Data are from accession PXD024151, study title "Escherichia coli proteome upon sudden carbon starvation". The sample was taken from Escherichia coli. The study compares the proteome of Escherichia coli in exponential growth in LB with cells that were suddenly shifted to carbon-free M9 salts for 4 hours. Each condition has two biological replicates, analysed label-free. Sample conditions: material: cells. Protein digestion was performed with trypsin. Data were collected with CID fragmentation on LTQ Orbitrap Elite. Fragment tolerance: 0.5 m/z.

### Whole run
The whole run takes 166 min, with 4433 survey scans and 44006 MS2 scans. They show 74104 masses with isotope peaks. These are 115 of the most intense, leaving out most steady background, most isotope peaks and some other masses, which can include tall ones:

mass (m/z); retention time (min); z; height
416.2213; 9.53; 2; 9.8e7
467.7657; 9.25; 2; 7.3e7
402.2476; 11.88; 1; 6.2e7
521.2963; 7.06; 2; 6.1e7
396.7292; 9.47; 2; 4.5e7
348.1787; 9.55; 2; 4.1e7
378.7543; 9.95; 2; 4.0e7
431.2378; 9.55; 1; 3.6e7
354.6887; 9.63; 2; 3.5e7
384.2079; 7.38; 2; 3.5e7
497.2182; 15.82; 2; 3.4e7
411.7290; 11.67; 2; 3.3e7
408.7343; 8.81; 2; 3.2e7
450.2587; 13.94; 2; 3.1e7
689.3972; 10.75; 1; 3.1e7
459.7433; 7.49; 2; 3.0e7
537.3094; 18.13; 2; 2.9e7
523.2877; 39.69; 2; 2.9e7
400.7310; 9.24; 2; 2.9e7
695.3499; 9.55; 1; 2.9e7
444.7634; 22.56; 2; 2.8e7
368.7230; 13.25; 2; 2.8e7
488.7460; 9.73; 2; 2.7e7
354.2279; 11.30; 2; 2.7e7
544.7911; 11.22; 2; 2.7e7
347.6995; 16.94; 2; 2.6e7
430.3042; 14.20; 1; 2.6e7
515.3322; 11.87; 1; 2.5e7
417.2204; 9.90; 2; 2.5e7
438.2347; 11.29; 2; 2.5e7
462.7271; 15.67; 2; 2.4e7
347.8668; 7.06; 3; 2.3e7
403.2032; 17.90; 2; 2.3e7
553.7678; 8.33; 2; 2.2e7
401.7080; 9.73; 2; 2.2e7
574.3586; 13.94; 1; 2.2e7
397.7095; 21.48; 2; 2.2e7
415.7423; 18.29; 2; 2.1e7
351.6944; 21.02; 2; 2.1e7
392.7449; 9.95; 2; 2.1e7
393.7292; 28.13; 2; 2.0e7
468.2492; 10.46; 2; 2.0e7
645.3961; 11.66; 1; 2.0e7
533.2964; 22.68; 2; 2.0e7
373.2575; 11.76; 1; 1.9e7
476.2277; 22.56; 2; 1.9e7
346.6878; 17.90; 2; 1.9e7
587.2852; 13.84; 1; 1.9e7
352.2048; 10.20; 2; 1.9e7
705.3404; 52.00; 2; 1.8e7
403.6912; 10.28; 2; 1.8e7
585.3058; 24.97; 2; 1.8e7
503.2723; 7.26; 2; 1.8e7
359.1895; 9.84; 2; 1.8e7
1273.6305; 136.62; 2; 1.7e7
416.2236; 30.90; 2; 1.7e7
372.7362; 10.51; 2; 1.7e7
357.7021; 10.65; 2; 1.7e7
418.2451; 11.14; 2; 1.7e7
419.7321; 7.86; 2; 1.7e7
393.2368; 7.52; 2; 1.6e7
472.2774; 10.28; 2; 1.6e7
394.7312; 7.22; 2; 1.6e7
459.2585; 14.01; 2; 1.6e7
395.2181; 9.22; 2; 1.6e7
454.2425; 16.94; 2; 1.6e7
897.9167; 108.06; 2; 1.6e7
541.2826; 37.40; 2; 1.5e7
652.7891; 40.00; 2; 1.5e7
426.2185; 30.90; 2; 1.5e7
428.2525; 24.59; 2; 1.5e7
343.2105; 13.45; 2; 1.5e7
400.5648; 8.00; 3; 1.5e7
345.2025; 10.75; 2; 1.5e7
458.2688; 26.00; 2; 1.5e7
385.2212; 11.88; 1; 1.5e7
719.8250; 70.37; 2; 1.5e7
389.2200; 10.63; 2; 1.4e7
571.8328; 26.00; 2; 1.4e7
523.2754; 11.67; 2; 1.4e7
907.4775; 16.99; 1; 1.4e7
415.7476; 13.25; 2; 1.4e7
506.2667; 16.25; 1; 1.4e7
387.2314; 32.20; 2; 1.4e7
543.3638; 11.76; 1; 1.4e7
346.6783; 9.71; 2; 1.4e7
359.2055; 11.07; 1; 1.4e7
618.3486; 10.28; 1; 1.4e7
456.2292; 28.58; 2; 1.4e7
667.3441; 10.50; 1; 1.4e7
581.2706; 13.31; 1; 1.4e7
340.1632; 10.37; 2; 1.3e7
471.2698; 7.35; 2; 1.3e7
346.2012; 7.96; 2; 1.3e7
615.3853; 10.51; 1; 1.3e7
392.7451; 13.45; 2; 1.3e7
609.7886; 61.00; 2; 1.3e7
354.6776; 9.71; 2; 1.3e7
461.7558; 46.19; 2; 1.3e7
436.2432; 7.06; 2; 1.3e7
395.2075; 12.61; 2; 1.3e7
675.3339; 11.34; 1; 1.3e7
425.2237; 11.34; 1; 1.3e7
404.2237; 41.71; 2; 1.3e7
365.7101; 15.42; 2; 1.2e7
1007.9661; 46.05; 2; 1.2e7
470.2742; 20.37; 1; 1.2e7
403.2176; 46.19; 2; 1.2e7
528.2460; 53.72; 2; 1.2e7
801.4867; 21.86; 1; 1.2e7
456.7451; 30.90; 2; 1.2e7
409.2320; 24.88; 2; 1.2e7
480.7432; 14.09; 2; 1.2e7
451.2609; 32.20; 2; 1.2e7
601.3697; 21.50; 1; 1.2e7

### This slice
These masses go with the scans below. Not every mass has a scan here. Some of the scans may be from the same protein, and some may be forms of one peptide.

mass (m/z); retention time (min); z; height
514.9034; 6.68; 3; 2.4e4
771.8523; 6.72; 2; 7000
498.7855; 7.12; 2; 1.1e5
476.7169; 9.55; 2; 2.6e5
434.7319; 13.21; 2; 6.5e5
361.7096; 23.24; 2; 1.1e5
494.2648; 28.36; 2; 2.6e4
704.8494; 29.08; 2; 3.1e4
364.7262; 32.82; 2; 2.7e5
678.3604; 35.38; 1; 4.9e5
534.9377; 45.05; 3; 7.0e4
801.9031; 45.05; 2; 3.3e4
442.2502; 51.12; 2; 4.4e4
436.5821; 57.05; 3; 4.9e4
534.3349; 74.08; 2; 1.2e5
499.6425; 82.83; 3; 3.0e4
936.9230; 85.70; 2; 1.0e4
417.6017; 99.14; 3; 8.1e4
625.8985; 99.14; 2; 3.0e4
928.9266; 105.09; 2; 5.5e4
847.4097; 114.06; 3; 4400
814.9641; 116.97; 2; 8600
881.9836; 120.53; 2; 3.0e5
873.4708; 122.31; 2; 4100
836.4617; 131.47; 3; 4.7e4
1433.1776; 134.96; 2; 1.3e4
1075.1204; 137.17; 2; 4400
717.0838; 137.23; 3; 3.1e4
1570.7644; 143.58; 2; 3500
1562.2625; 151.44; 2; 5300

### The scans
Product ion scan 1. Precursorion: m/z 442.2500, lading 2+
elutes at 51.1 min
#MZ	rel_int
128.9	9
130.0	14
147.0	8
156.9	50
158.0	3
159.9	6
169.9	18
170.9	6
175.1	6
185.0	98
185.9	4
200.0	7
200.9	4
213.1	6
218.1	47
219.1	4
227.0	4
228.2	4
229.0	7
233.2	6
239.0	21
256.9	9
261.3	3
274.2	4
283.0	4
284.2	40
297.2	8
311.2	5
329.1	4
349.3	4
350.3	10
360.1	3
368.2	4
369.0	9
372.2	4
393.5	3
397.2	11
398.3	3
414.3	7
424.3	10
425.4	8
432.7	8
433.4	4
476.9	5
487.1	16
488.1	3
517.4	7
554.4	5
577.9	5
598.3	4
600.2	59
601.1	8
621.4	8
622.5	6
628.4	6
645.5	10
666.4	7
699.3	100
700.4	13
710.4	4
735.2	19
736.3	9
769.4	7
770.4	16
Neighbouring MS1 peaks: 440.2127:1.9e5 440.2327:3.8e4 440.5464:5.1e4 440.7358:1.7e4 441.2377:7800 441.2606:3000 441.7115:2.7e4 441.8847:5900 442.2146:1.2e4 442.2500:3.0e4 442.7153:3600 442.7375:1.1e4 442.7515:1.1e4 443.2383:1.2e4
Shortlist:
- LAVLN[Ammonia-loss]GDAK (favoured)
Protein: Large ribosomal RNA subunit accumulation protein YceD (yceD, P0AB30), if the peptide is right
Identified fragments: 128.9: y1-H2O, 130.0: y1-NH3, 147.0: y1, 156.9: a2, 185.0: b2, 218.1: y2, 284.2: b3, 350.3: y7^2, 397.2: b4, 398.3: b4 13C, 487.1: y5, 488.1: y5 13C, 600.2: y6, 601.1: y6 13C, 666.4: b7, 699.3: y7, 700.4: y7 13C, 770.4: y8

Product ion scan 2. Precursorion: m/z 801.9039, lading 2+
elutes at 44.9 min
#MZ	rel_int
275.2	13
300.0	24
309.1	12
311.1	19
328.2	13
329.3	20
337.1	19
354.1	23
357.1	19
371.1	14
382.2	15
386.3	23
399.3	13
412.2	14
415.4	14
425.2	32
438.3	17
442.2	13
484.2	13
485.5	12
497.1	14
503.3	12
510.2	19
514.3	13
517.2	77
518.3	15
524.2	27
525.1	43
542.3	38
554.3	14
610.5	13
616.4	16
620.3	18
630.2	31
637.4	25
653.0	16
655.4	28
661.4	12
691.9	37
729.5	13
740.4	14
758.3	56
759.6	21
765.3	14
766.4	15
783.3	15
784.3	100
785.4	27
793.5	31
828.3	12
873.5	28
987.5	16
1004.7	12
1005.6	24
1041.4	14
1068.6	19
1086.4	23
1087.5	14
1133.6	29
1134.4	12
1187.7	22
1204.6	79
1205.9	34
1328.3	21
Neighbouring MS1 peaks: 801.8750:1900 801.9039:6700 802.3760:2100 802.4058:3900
Shortlist:
- ANGGVAEMDKINQQK (secure)
Protein: Phosphoserine aminotransferase (serC, P23721)
Identified fragments: 275.2: y2, 300.0: b4, 371.1: a5, 382.2: b5-NH3, 399.3: b5, 442.2: a6, 517.2: y4, 518.3: y4 13C, 630.2: y5, 740.4: y6-H2O, 758.3: y6, 766.4: y14^2, 828.3: b9-NH3, 873.5: y7, 987.5: y8-NH3, 1068.6: b11-H2O, 1086.4: b11, 1087.5: b11 13C, 1133.6: y9, 1204.6: y10, 1328.3: b13

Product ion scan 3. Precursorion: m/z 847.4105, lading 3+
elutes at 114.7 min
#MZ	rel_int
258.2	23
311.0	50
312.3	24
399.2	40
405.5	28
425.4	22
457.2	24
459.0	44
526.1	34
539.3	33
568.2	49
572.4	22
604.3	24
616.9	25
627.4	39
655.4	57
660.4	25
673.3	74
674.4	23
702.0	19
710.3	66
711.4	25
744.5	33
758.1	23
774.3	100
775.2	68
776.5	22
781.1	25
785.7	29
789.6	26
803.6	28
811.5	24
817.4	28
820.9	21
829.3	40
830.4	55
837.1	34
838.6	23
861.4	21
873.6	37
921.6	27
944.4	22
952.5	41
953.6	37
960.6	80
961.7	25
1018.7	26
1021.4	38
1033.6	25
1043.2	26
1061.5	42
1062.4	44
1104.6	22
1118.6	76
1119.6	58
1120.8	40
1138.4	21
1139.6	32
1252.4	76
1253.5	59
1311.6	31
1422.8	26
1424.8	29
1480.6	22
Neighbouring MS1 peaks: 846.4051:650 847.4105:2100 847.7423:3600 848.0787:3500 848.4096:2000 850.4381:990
Shortlist:
- [Gln->pyro-Glu]-QAQQELRDWNGLGTSVM[Oxidation]EVSHR (secure)
Protein: Phosphoserine aminotransferase (serC, P23721)
Identified fragments: 311.0: b3, 312.3: y2, 399.2: y3, 568.2: b5, 627.4: y5, 655.4: b11^2, 702.0: y13^2, 744.5: y19^3, 774.3: y6, 789.6: b21^3, 873.6: y7, 921.6: y16-H2O^2, 952.5: b8, 960.6: y8, 961.7: y8 13C, 1061.5: y9, 1118.6: y10, 1119.6: y10 13C, 1138.4: b9, 1422.8: b12

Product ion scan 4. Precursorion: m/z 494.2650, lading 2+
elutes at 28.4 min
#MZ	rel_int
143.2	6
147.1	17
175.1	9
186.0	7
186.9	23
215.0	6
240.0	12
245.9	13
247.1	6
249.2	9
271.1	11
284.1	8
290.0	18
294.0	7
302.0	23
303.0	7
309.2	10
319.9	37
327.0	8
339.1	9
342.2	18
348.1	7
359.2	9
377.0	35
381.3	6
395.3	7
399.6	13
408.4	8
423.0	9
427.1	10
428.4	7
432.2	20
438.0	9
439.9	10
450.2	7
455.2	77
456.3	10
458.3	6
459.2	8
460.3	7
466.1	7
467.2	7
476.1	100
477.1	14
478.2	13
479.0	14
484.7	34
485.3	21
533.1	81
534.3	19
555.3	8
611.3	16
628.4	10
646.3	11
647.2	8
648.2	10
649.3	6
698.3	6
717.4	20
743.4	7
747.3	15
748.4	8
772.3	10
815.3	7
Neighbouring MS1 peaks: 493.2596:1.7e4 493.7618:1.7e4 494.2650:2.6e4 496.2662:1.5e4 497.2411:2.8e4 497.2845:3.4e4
Shortlist:
- AAQALGVSDR (secure)
Protein: Inner membrane ABC transporter permease protein YejE (yejE, P33915)
Identified fragments: 143.2: b2, 175.1: y1, 271.1: b3, 290.0: y2, 342.2: b4, 359.2: y7^2 or y3-H2O, 377.0: y3, 455.2: b5, 456.3: b5 13C, 458.3: y4-H2O, 476.1: y4, 477.1: y4 13C, 485.3: prec-H2O^2, 533.1: y5, 534.3: y5 13C, 611.3: b7, 628.4: y6-H2O, 646.3: y6, 698.3: b8, 717.4: y7

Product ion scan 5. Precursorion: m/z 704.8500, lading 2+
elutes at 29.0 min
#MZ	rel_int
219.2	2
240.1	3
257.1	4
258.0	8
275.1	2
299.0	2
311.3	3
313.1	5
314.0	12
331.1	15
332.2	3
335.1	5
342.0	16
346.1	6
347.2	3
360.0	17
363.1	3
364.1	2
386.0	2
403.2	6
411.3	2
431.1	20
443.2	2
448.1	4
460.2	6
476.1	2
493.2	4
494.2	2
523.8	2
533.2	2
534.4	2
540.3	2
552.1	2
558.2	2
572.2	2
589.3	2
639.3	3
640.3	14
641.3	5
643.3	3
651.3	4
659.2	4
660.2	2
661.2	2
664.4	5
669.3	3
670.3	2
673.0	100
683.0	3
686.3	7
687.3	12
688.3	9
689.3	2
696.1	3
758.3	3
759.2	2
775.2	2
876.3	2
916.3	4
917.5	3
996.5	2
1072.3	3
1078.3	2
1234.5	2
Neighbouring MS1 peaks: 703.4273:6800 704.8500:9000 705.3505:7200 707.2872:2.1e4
Shortlist:
- TM[Oxidation]NLGTVSEERR (secure)
Protein: Aerobic respiration control protein ArcA (arcA, P0A9Q3)
Identified fragments: 331.1: y2, 335.1: a3, 346.1: b3-NH3, 363.1: b3, 460.2: y3, 476.1: b4, 533.2: b5, 589.3: y4, 758.3: y6-NH3, 759.2: y6-NH3 13C, 1078.3: b10, 1234.5: b11

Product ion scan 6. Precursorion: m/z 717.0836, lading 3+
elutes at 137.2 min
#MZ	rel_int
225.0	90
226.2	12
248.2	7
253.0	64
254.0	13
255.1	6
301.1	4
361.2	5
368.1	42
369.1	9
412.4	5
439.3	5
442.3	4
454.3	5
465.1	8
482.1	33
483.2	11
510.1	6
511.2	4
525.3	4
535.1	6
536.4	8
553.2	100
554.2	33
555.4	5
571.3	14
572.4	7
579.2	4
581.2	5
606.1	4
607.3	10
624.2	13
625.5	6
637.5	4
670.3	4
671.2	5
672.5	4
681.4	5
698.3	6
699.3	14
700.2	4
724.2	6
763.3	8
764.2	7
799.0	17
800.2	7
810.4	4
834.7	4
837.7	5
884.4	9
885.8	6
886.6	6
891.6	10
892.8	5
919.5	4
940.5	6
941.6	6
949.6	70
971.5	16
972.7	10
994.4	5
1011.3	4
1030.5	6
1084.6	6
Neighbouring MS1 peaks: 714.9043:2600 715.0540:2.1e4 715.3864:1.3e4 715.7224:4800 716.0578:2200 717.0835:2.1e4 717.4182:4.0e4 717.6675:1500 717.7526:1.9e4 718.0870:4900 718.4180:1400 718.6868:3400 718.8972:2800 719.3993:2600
Shortlist:
- LTPALGQQKLYVLVFTTEK (secure)
Protein: Maltose operon periplasmic protein (malM, P03841)
Identified fragments: 553.2: b6, 554.2: b6 13C, 625.5: y5, 681.4: b7, 724.2: y6, 763.3: b14^2, 799.0: y13^2, 884.4: y15^2

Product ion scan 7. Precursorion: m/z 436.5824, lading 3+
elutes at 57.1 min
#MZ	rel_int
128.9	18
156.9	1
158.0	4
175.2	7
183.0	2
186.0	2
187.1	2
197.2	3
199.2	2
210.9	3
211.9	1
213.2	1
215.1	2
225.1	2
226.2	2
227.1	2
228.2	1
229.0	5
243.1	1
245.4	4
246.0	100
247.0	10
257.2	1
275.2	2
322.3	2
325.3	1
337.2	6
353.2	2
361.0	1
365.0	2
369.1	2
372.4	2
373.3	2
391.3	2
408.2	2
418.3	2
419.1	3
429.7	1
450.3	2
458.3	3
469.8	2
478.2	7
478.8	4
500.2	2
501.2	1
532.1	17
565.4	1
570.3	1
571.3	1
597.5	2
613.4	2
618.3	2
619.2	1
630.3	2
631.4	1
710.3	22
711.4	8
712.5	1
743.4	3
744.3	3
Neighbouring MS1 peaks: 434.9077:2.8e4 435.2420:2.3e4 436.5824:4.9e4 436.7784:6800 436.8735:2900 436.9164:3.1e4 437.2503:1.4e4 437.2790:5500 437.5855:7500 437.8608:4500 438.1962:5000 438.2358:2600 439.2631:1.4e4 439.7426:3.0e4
Shortlist:
- Q[Ammonia-loss]IKPLMRPDAR (favoured)
Protein: Glycerol-3-phosphate dehydrogenase [NAD(P)+] (gpsA, P0A6S9), if the peptide is right
Identified fragments: 175.2: y1, 197.2: a2, 225.1: b2, 246.0: y2, 450.3: b4, 458.3: y4, 478.2: y8^2, 532.1: b9^2

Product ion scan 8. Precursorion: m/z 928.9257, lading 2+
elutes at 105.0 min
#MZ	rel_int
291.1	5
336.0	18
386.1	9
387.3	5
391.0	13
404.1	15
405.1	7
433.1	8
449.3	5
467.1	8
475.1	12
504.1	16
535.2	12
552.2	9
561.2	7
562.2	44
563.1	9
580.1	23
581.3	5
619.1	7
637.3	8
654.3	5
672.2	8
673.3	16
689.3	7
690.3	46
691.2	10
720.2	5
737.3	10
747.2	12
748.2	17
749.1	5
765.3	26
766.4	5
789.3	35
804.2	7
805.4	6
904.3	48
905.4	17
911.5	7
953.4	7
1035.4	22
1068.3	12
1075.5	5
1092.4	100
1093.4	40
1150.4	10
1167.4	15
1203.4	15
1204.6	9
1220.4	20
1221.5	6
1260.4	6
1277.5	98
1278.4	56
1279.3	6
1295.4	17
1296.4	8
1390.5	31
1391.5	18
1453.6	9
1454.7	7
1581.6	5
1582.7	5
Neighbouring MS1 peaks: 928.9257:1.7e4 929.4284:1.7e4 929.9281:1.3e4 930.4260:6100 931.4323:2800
Shortlist:
- FGMMLGQGMDVQSAQEK (secure)
Protein: Glycerol-3-phosphate dehydrogenase [NAD(P)+] (gpsA, P0A6S9)
Identified fragments: 336.0: b3, 386.1: y3-H2O, 404.1: y3, 467.1: b4, 475.1: y4, 552.2: a5, 562.2: y5, 563.1: y5 13C, 580.1: b5, 619.1: b6-H2O, 637.3: b6, 672.2: y6-H2O, 690.3: y6, 691.2: y6 13C, 737.3: a7, 747.2: b7-H2O, 748.2: b7-NH3, 749.1: b7-NH3 13C, 765.3: b7, 766.4: b7 13C, 789.3: y7, 804.2: b8-H2O, 904.3: y8, 905.4: y8 13C, 953.4: b9, 1035.4: y9, 1068.3: b10, 1075.5: y10-NH3, 1092.4: y10, 1093.4: y10 13C, 1150.4: b11-NH3, 1167.4: b11, 1203.4: y11-NH3, 1220.4: y11, 1221.5: y11 13C, 1260.4: y12-NH3, 1277.5: y12, 1278.4: y12 13C, 1295.4: b12, 1296.4: b12 13C, 1390.5: y13, 1391.5: y13 13C, 1453.6: b14, 1454.7: b14 13C, 1581.6: b15, 1582.7: b15 13C

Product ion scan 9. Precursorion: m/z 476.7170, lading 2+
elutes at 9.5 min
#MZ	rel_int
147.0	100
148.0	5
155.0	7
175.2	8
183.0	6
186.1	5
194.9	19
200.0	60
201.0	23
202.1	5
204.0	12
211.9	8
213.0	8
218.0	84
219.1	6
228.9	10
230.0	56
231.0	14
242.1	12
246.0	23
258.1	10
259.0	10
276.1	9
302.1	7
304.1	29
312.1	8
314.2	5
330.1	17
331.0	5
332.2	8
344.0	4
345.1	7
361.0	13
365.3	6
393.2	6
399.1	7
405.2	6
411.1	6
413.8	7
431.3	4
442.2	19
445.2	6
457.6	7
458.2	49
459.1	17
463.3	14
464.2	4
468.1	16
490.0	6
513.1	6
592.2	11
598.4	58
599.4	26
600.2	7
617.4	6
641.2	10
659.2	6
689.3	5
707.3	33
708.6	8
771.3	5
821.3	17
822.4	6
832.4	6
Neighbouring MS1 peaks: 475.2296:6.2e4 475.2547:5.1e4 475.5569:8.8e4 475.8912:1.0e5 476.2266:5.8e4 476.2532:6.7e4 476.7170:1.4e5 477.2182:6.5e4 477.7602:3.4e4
Shortlist:
- MNDEMKGK (secure)
Protein: Uncharacterized tRNA/rRNA methyltransferase YfiF (yfiF, P0AGJ6)
Identified fragments: 147.0: y1, 186.1: y2-H2O, 204.0: y2, 218.0: a2, 228.9: b2-NH3, 246.0: b2, 314.2: y3-H2O, 332.2: y3, 344.0: b3-NH3, 361.0: b3, 411.1: y7^2, 463.3: y4, 464.2: y4 13C, 490.0: b4, 592.2: y5, 689.3: y6-H2O, 707.3: y6, 821.3: y7, 822.4: y7 13C

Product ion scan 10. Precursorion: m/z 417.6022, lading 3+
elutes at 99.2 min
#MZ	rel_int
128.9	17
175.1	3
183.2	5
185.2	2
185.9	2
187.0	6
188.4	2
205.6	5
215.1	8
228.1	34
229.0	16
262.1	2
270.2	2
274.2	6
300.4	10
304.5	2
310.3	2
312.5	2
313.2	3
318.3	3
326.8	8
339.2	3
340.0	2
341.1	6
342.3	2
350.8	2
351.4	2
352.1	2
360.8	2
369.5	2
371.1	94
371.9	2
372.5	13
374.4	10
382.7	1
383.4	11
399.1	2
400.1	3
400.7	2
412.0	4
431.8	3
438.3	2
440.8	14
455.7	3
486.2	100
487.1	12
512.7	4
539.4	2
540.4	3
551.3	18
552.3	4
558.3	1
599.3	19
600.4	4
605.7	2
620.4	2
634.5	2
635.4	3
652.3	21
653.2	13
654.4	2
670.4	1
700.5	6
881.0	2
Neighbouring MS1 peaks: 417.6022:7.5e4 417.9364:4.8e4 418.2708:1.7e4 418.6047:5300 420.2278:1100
Shortlist:
- VKLPLTLDPVR (secure)
Protein: Large ribosomal RNA subunit accumulation protein YceD (yceD, P0AB30)
Identified fragments: 175.1: y1, 228.1: b2, 274.2: y2, 300.4: y5^2, 313.2: a3, 326.8: b6^2, 350.8: y6^2, 371.1: y3, 374.4: b7-H2O^2, 383.4: b7^2, 440.8: b8^2, 455.7: y8^2, 486.2: y4, 487.1: y4 13C, 551.3: b5, 552.3: b5 13C, 599.3: y5, 600.4: y5 13C, 652.3: b6

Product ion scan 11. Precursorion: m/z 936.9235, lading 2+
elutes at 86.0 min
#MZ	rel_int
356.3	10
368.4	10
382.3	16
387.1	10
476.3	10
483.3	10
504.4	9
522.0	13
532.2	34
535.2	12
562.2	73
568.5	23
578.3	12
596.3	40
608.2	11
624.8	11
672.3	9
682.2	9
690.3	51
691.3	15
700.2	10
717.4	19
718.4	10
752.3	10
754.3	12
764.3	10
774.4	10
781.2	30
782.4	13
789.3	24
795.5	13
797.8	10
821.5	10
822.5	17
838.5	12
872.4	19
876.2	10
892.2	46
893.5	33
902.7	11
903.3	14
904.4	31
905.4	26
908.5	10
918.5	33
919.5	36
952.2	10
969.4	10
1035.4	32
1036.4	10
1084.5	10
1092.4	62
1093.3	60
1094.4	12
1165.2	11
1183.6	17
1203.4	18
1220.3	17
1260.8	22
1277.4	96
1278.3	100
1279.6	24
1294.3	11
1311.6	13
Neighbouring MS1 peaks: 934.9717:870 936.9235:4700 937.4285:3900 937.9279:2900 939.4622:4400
Against scan 8, this peptide measures about 16.00 Da heavier. Recurring here: scan 8's y5, y6, y7, y8, y9, y10, y11 and y12. Shifted by that mass: that scan's b4 to 483.3, b5 to 596.3, b7 to 781.2, b9 to 969.4, b10 to 1084.5.
Shortlist:
- FGM[Oxidation]MLGQGMDVQSAQEK (uncertain)
- FGMM[Oxidation]LGQGMDVQSAQEK (uncertain)
Same sequence; the site is what is uncertain.
Protein: Glycerol-3-phosphate dehydrogenase [NAD(P)+] (gpsA, P0A6S9)
Identified fragments for the first candidate: 387.1: y3-NH3, 483.3: b4, 562.2: y5, 596.3: b5, 672.3: y6-H2O, 690.3: y6, 691.3: y6 13C, 764.3: b7-NH3, 781.2: b7, 789.3: y7, 838.5: b8, 904.4: y8, 952.2: b9-NH3, 969.4: b9, 1035.4: y9, 1036.4: y9 13C, 1084.5: b10, 1092.4: y10, 1203.4: y11-NH3, 1220.3: y11, 1277.4: y12, 1311.6: b12

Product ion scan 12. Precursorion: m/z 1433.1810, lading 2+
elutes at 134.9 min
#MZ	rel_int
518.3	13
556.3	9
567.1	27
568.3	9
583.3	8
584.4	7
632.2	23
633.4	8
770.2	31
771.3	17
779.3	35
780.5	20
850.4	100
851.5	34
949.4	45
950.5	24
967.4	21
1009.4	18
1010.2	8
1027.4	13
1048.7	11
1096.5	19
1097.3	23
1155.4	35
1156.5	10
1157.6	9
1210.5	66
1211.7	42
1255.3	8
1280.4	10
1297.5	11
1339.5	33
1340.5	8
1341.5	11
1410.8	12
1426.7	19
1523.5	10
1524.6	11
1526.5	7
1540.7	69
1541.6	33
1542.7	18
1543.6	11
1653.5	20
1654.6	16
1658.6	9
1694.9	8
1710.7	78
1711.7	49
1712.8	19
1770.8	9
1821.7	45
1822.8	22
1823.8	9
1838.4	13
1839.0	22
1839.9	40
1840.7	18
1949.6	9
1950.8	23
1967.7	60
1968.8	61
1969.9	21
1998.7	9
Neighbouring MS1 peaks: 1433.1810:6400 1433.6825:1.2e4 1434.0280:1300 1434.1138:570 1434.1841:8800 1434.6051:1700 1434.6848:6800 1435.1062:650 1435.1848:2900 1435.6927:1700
Shortlist:
- C[Carbamidomethyl]TN[Ammonia-loss]PQWKEQGLNSENFVAFNLTER (uncertain)
- C[Carbamidomethyl]TNPQ[Ammonia-loss]WKEQGLNSENFVAFNLTER (outside chance)
Same sequence; the site is what is uncertain.
Protein: Phosphoenolpyruvate carboxykinase (ATP) (pckA, P22259), if the peptide is right
Identified fragments for the first candidate: 518.3: y4, 567.1: b5-NH3, 568.3: b5-NH3 13C, 632.2: y5, 633.4: y5 13C, 770.2: b6, 771.3: b6 13C, 779.3: y6, 780.5: y6 13C, 850.4: y7, 851.5: y7 13C, 949.4: y8, 950.5: y8 13C, 1009.4: b8-H2O, 1027.4: b8, 1048.7: y18^2, 1096.5: y9, 1155.4: b9, 1156.5: b9 13C, 1210.5: y10, 1297.5: a11, 1339.5: y11, 1340.5: y11 13C, 1426.7: y12, 1526.5: b13, 1540.7: y13, 1541.6: y13 13C, 1710.7: y15, 1711.7: y15 13C, 1950.8: y17-NH3, 1967.7: y17, 1968.8: y17 13C, 1998.7: b17-NH3

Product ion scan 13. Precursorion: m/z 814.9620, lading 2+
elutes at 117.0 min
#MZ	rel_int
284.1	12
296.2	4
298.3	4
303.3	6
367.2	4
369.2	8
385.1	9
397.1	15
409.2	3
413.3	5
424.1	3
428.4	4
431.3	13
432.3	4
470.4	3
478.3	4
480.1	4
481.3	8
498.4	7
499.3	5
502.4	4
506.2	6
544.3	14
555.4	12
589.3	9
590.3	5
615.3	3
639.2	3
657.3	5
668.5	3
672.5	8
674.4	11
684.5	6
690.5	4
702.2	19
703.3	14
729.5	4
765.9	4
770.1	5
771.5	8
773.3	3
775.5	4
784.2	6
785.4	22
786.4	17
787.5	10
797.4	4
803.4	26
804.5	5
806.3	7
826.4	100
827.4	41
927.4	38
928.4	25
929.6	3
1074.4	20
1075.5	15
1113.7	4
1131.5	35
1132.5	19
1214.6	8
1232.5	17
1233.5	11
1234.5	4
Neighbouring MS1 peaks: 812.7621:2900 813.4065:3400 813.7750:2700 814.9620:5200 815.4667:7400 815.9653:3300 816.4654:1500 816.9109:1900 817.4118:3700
Shortlist:
- VLAITGFTPNALQQR (secure)
Protein: Uncharacterized HTH-type transcriptional regulator YfhH (yfhH, P37767)
Identified fragments: 284.1: b3, 303.3: y2, 369.2: a4, 397.1: b4, 431.3: y3, 432.3: y3 13C, 470.4: a5, 480.1: b5-H2O, 498.4: b5, 544.3: y4, 555.4: b6, 615.3: y5, 674.4: a7, 702.2: b7, 729.5: y6, 785.4: b8-H2O, 803.4: b8, 804.5: b8 13C, 826.4: y7, 827.4: y7 13C, 927.4: y8, 928.4: y8 13C, 1074.4: y9, 1075.5: y9 13C, 1131.5: y10, 1132.5: y10 13C, 1214.6: y11-H2O, 1232.5: y11, 1233.5: y11 13C

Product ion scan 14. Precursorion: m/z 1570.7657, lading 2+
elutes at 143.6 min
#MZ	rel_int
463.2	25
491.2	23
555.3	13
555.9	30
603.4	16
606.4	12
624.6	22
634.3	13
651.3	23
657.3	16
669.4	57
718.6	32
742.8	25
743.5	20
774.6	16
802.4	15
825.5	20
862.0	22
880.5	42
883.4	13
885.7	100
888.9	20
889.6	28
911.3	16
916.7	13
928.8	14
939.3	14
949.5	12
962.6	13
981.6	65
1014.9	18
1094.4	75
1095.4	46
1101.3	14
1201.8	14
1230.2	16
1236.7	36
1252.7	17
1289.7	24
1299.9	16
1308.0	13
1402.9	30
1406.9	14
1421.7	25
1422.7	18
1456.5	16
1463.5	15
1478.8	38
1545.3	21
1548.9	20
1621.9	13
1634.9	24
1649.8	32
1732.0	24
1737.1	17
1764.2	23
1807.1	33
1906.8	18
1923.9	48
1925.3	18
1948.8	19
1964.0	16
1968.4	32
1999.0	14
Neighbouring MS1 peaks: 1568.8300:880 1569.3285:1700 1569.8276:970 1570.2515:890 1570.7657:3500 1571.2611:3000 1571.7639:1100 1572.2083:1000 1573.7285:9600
Shortlist:
- LGAALGADPATFMGM[Oxidation]AGLGDLVLTC[Carbamidomethyl]TDNQSR isolated at M+1 (uncertain)
Protein: Glycerol-3-phosphate dehydrogenase [NAD(P)+] (gpsA, P0A6S9), if the peptide is right
Identified fragments: 651.3: b8-H2O, 669.4: b8, 880.5: y7, 962.6: y18^2, 981.6: y8, 1094.4: y9, 1095.4: y9 13C, 1289.7: y11-NH3, 1421.7: y12, 1422.7: y12 13C, 1478.8: y13, 1548.9: b17, 1923.9: y18

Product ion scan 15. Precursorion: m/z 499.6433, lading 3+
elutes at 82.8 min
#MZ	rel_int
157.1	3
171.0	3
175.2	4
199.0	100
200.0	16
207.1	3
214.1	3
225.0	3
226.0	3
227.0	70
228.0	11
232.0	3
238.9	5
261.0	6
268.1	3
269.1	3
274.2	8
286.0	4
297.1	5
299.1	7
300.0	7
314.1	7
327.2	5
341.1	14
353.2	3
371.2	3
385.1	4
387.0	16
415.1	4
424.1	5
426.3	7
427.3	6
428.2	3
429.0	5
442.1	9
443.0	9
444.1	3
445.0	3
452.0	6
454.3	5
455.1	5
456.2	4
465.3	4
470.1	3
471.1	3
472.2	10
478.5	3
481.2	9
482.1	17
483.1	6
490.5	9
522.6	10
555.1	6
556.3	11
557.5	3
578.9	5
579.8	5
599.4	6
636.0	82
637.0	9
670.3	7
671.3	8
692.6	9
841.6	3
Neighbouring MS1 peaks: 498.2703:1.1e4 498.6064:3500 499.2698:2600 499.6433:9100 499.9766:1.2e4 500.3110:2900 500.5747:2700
Shortlist:
- LLNISQTKPILEK (secure)
Protein: Mannosyl-D-glycerate transport/metabolism system repressor MngR (mngR, P13669)
Identified fragments: 199.0: a2, 227.0: b2, 341.1: b3, 371.2: y3-H2O, 454.3: b4, 522.6: y9^2, 578.9: y10^2, 599.4: y5, 636.0: y11^2, 692.6: y12^2

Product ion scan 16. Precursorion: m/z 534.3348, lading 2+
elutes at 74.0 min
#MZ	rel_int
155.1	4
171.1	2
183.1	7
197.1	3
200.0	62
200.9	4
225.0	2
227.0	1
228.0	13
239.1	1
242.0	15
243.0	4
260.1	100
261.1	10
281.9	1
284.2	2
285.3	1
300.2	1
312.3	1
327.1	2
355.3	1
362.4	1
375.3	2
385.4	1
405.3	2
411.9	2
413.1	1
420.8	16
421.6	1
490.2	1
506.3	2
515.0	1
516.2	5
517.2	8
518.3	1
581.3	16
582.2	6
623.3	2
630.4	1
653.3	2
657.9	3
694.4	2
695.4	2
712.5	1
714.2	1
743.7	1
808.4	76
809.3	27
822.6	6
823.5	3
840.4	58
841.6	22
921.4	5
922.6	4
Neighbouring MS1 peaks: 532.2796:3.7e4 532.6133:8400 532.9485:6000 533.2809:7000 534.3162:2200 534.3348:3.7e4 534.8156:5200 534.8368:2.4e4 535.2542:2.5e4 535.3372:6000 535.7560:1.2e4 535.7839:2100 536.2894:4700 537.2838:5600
Shortlist:
- NIPLRVDLK (secure)
Protein: Uncharacterized lipoprotein YbjP (ybjP, P75818)
Identified fragments: 200.0: a2, 228.0: b2, 242.0: y2-H2O, 260.1: y2, 420.8: y7^2, 808.4: b7, 809.3: b7 13C, 840.4: y7, 841.6: y7 13C, 921.4: b8

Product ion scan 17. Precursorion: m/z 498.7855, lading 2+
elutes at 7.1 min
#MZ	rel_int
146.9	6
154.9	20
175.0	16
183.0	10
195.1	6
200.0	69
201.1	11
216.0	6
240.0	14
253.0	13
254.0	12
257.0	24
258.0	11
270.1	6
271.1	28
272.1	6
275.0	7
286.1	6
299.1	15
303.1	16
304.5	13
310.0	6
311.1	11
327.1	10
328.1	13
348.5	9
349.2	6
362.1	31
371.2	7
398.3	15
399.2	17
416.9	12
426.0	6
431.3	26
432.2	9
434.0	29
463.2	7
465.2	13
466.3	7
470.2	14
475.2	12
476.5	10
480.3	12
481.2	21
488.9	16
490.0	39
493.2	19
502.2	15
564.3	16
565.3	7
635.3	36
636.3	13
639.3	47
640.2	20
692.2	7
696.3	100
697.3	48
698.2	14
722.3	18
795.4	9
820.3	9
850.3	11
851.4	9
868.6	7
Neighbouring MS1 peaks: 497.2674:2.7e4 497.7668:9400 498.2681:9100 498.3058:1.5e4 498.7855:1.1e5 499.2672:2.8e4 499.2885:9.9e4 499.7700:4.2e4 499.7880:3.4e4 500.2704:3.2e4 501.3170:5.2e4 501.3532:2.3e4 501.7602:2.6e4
Shortlist:
- LREVHSQK (probable)
Protein: Uncharacterized protein YibL (yibL, P0ADL0)
Identified fragments: 146.9: y1, 253.0: b2-NH3, 257.0: y2-H2O, 270.1: b2, 275.0: y2, 362.1: y3, 371.2: a3, 399.2: b3, 480.3: b4-H2O, 481.2: b4-NH3 or y4-H2O, 490.0: prec-H2O^2, 635.3: b5, 636.3: b5 13C, 722.3: b6, 850.3: b7

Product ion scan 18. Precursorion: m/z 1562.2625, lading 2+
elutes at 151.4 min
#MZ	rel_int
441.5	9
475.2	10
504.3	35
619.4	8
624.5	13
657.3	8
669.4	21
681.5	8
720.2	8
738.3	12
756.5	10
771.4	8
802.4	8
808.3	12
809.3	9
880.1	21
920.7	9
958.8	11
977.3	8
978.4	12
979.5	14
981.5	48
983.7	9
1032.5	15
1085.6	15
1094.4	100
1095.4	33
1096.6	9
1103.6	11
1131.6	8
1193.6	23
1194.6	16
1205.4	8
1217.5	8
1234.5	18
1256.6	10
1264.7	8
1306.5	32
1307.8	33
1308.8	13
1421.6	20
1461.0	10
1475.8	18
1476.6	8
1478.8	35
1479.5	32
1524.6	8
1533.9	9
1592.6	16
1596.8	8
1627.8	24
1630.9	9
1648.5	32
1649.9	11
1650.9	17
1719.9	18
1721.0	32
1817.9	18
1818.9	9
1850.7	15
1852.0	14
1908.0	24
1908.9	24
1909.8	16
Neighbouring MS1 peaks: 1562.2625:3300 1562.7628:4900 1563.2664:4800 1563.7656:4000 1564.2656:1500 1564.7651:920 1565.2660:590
Shortlist:
- LGAALGADPATFMGMAGLGDLVLTC[Carbamidomethyl]TDNQSR (secure)
Protein: Glycerol-3-phosphate dehydrogenase [NAD(P)+] (gpsA, P0A6S9)
Identified fragments: 504.3: y4, 619.4: y5, 669.4: b8, 720.2: y6, 738.3: a9, 880.1: y7, 981.5: y8, 1085.6: b12, 1094.4: y9, 1095.4: y9 13C, 1193.6: y10, 1194.6: y10 13C, 1306.5: y11, 1421.6: y12, 1475.8: b16, 1478.8: y13, 1627.8: b18-H2O, 1630.9: y15-H2O, 1648.5: y15, 1719.9: y16, 1817.9: b20, 1818.9: b20 13C, 1850.7: y17, 1908.0: y18, 1908.9: y18 13C

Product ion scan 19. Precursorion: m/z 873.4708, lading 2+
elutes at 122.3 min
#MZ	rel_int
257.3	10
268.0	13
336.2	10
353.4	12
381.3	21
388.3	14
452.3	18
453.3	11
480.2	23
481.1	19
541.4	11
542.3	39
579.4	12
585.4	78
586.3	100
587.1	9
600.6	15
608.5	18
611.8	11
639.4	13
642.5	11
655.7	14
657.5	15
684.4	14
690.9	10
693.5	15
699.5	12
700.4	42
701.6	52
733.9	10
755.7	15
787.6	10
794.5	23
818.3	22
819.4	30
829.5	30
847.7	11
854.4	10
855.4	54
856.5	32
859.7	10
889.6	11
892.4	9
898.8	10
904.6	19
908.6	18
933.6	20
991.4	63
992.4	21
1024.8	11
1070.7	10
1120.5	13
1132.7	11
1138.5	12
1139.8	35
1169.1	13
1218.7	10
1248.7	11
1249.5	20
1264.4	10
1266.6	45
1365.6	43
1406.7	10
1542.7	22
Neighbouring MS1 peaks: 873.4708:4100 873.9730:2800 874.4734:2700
Shortlist:
- APVIVQFSN[Ammonia-loss]GGASFIAGK (favoured)
Protein: Fructose-bisphosphate aldolase class 2 (fbaA, P0AB72), if the peptide is right
Identified fragments: 268.0: b3, 381.3: b4, 388.3: y4, 452.3: a5, 480.2: b5, 608.5: b6, 693.5: y7, 755.7: b7, 904.6: y10, 991.4: y11, 992.4: y11 13C, 1120.5: y12-H2O, 1138.5: y12, 1249.5: y13-NH3, 1266.6: y13, 1365.6: y14, 1542.7: b16

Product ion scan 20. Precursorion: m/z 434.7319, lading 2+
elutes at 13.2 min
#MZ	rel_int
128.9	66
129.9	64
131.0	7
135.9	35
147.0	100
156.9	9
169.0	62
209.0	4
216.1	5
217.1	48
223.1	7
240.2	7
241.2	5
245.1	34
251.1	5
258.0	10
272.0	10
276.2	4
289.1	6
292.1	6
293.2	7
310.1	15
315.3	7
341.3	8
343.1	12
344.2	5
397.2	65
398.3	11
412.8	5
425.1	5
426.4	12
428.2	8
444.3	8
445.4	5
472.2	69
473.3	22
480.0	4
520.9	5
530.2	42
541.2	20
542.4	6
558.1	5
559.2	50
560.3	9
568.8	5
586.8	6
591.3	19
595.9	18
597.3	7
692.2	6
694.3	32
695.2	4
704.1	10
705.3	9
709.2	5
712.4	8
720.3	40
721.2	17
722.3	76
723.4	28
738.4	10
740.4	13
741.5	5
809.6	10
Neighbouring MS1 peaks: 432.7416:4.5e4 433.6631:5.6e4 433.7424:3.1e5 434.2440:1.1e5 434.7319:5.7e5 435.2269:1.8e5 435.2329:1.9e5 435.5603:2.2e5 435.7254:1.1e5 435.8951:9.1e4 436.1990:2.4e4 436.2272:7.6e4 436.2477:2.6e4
Shortlist:
- RSVESYK (secure)
Protein: Aerobic respiration control protein ArcA (arcA, P0A9Q3)
Identified fragments: 128.9: a1 or y1-H2O, 135.9: imm(Y), 147.0: y1, 216.1: a2, 292.1: y2-H2O, 310.1: y2, 315.3: a3, 343.1: b3, 397.2: y3, 398.3: y3 13C, 472.2: b4, 473.3: b4 13C, 541.2: b5-H2O, 542.4: b5-H2O 13C, 559.2: b5, 560.3: b5 13C, 712.4: y6, 722.3: b6, 723.4: b6 13C

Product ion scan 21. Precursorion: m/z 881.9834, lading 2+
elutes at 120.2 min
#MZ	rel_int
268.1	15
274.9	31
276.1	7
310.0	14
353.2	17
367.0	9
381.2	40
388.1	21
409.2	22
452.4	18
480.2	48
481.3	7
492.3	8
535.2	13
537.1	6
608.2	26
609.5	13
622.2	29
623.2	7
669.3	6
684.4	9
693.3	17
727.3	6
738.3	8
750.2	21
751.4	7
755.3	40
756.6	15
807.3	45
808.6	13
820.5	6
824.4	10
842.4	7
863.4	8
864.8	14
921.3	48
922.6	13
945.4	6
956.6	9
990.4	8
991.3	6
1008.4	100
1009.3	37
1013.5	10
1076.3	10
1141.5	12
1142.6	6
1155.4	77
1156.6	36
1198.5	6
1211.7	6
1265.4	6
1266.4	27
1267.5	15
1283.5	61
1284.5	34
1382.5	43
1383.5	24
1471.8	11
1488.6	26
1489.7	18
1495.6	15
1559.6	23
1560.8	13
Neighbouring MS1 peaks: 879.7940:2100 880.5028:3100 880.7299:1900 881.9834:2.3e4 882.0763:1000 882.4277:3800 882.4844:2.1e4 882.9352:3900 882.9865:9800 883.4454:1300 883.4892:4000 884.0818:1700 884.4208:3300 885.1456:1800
Shortlist:
- APVIVQFSNGGASFIAGK (secure)
Protein: Fructose-bisphosphate aldolase class 2 (fbaA, P0AB72)
Identified fragments: 268.1: b3, 274.9: y3, 353.2: a4, 381.2: b4, 388.1: y4, 480.2: b5, 481.3: b5 13C, 535.2: y5, 608.2: b6, 622.2: y6, 623.2: y6 13C, 693.3: y7, 727.3: a7, 738.3: b7-NH3, 750.2: y8, 751.4: y8 13C, 755.3: b7, 807.3: y9, 824.4: b8-H2O, 842.4: b8, 921.3: y10, 990.4: y11-H2O, 1008.4: y11, 1009.3: y11 13C, 1013.5: b10, 1141.5: b12, 1142.6: b12 13C, 1155.4: y12, 1156.6: y12 13C, 1265.4: y13-H2O, 1266.4: y13-NH3, 1267.5: y13-NH3 13C, 1283.5: y13, 1284.5: y13 13C, 1382.5: y14, 1383.5: y14 13C, 1488.6: b15, 1489.7: b15 13C, 1495.6: y15, 1559.6: b16

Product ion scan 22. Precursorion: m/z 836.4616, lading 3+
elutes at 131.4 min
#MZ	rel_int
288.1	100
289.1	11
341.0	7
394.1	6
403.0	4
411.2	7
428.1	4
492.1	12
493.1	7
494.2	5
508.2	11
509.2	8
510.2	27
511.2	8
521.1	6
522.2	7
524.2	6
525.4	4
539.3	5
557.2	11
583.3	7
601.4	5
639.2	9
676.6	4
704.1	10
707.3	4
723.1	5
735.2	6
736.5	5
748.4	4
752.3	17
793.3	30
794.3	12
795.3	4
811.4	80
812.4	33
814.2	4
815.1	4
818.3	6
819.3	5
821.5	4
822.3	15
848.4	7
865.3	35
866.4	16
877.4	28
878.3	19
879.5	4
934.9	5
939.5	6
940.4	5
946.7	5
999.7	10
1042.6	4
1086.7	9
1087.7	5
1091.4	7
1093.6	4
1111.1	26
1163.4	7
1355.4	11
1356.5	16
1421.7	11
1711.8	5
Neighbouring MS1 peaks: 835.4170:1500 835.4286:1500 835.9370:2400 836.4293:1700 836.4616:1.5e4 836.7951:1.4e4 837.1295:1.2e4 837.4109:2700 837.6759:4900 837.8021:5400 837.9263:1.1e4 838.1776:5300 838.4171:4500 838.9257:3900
Shortlist:
- [Gln->pyro-Glu]-QGNKVELLPENSEFKPIVVDLR (secure)
Protein: LexA repressor (lexA, P0A7C4)
Identified fragments: 288.1: y2, 394.1: b4-NH3, 403.0: y3, 411.2: b4, 492.1: b5-H2O, 510.2: b5, 511.2: b5 13C, 583.3: y5-H2O, 601.4: y5, 639.2: b6, 735.2: b7-NH3, 752.3: b7, 793.3: y7-H2O or y21-H2O^3, 811.4: y7, 812.4: y7 13C, 822.3: y14^2, 848.4: b8-NH3, 865.3: b8, 866.4: b8 13C, 934.9: y16^2, 939.5: y8, 940.4: y8 13C, 999.7: y17^2, 1086.7: y9, 1087.7: y9 13C, 1091.4: b10, 1421.7: b13

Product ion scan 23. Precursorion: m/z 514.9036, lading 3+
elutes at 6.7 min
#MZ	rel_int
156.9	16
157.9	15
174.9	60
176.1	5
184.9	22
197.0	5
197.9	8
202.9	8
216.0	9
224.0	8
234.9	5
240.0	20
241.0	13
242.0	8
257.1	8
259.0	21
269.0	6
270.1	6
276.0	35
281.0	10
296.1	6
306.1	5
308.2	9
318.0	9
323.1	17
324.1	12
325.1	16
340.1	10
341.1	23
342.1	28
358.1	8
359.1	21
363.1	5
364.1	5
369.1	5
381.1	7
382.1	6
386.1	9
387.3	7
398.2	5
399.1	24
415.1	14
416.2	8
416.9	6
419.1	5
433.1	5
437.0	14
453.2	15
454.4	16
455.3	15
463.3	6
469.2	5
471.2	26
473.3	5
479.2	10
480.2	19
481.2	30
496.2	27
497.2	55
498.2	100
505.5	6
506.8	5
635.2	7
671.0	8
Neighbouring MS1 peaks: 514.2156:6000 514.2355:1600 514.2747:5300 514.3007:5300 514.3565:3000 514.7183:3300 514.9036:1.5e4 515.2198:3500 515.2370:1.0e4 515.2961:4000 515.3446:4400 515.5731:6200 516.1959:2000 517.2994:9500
Shortlist:
- SDDDSDKRTHNPR (probable)
Protein: Uncharacterized tRNA/rRNA methyltransferase YfiF (yfiF, P0AGJ6)
Identified fragments: 174.9: y1 or a2, 318.0: b3 or b6^2, 386.1: y3, 415.1: b4-H2O, 433.1: b4, 635.2: b6, 671.0: y11^2

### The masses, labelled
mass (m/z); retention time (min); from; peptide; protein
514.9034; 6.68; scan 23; SDDDSDKRTHNPR; yfiF
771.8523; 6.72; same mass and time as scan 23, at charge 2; SDDDSDKRTHNPR; yfiF
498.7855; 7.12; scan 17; LREVHSQK; yibL
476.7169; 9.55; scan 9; MNDEMKGK; yfiF
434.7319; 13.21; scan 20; RSVESYK; arcA
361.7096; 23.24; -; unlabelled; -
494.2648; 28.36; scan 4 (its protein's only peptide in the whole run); AAQALGVSDR; yejE (rests on one peptide)
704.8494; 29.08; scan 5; TM[Oxidation]NLGTVSEERR; arcA
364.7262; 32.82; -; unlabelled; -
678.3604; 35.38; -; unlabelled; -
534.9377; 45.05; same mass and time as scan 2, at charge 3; ANGGVAEMDKINQQK; serC
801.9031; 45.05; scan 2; ANGGVAEMDKINQQK; serC
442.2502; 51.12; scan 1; LAVLN[Ammonia-loss]GDAK (uncertain); yceD, if the peptide is right
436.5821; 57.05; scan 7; Q[Ammonia-loss]IKPLMRPDAR (uncertain); gpsA, if the peptide is right
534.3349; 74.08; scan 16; NIPLRVDLK; ybjP
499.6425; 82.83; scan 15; LLNISQTKPILEK; mngR
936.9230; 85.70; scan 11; FGM[Oxidation]MLGQGMDVQSAQEK (site uncertain); gpsA
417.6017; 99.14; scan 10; VKLPLTLDPVR; yceD
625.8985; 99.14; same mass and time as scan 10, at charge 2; VKLPLTLDPVR; yceD
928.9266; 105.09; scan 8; FGMMLGQGMDVQSAQEK; gpsA
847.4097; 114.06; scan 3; [Gln->pyro-Glu]-QAQQELRDWNGLGTSVM[Oxidation]EVSHR; serC
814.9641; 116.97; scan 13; VLAITGFTPNALQQR; yfhH
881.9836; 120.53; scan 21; APVIVQFSNGGASFIAGK; fbaA
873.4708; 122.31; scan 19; APVIVQFSN[Ammonia-loss]GGASFIAGK (uncertain); fbaA, if the peptide is right
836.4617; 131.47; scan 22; [Gln->pyro-Glu]-QGNKVELLPENSEFKPIVVDLR; lexA
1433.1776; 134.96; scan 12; C[Carbamidomethyl]TN[Ammonia-loss]PQWKEQGLNSENFVAFNLTER (uncertain); pckA, if the peptide is right
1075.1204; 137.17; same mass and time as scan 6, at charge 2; LTPALGQQKLYVLVFTTEK; malM
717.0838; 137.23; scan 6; LTPALGQQKLYVLVFTTEK; malM
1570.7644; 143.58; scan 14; LGAALGADPATFMGM[Oxidation]AGLGDLVLTC[Carbamidomethyl]TDNQSR isolated at M+1 (uncertain); gpsA, if the peptide is right
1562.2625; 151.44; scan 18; LGAALGADPATFMGMAGLGDLVLTC[Carbamidomethyl]TDNQSR; gpsA

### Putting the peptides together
- Scans 2 and 3: 2 peptides of Phosphoserine aminotransferase (serC, P23721). These scans cover residues 21-42 and 258-272 of its 362 residues.
- Scans 5 and 20: 2 peptides of Aerobic respiration control protein ArcA (arcA, P0A9Q3). These scans cover residues 121-138 of its 238 residues.
- Scans 8, 11 and 18: 2 peptides of Glycerol-3-phosphate dehydrogenase [NAD(P)+] (gpsA, P0A6S9). These scans cover residues 229-259 and 263-279 of its 339 residues. Scans 7 and 14 may belong here too.
- Scans 9 and 23: 2 peptides of Uncharacterized tRNA/rRNA methyltransferase YfiF (yfiF, P0AGJ6). These scans cover residues 1-8 and 19-31 of its 345 residues.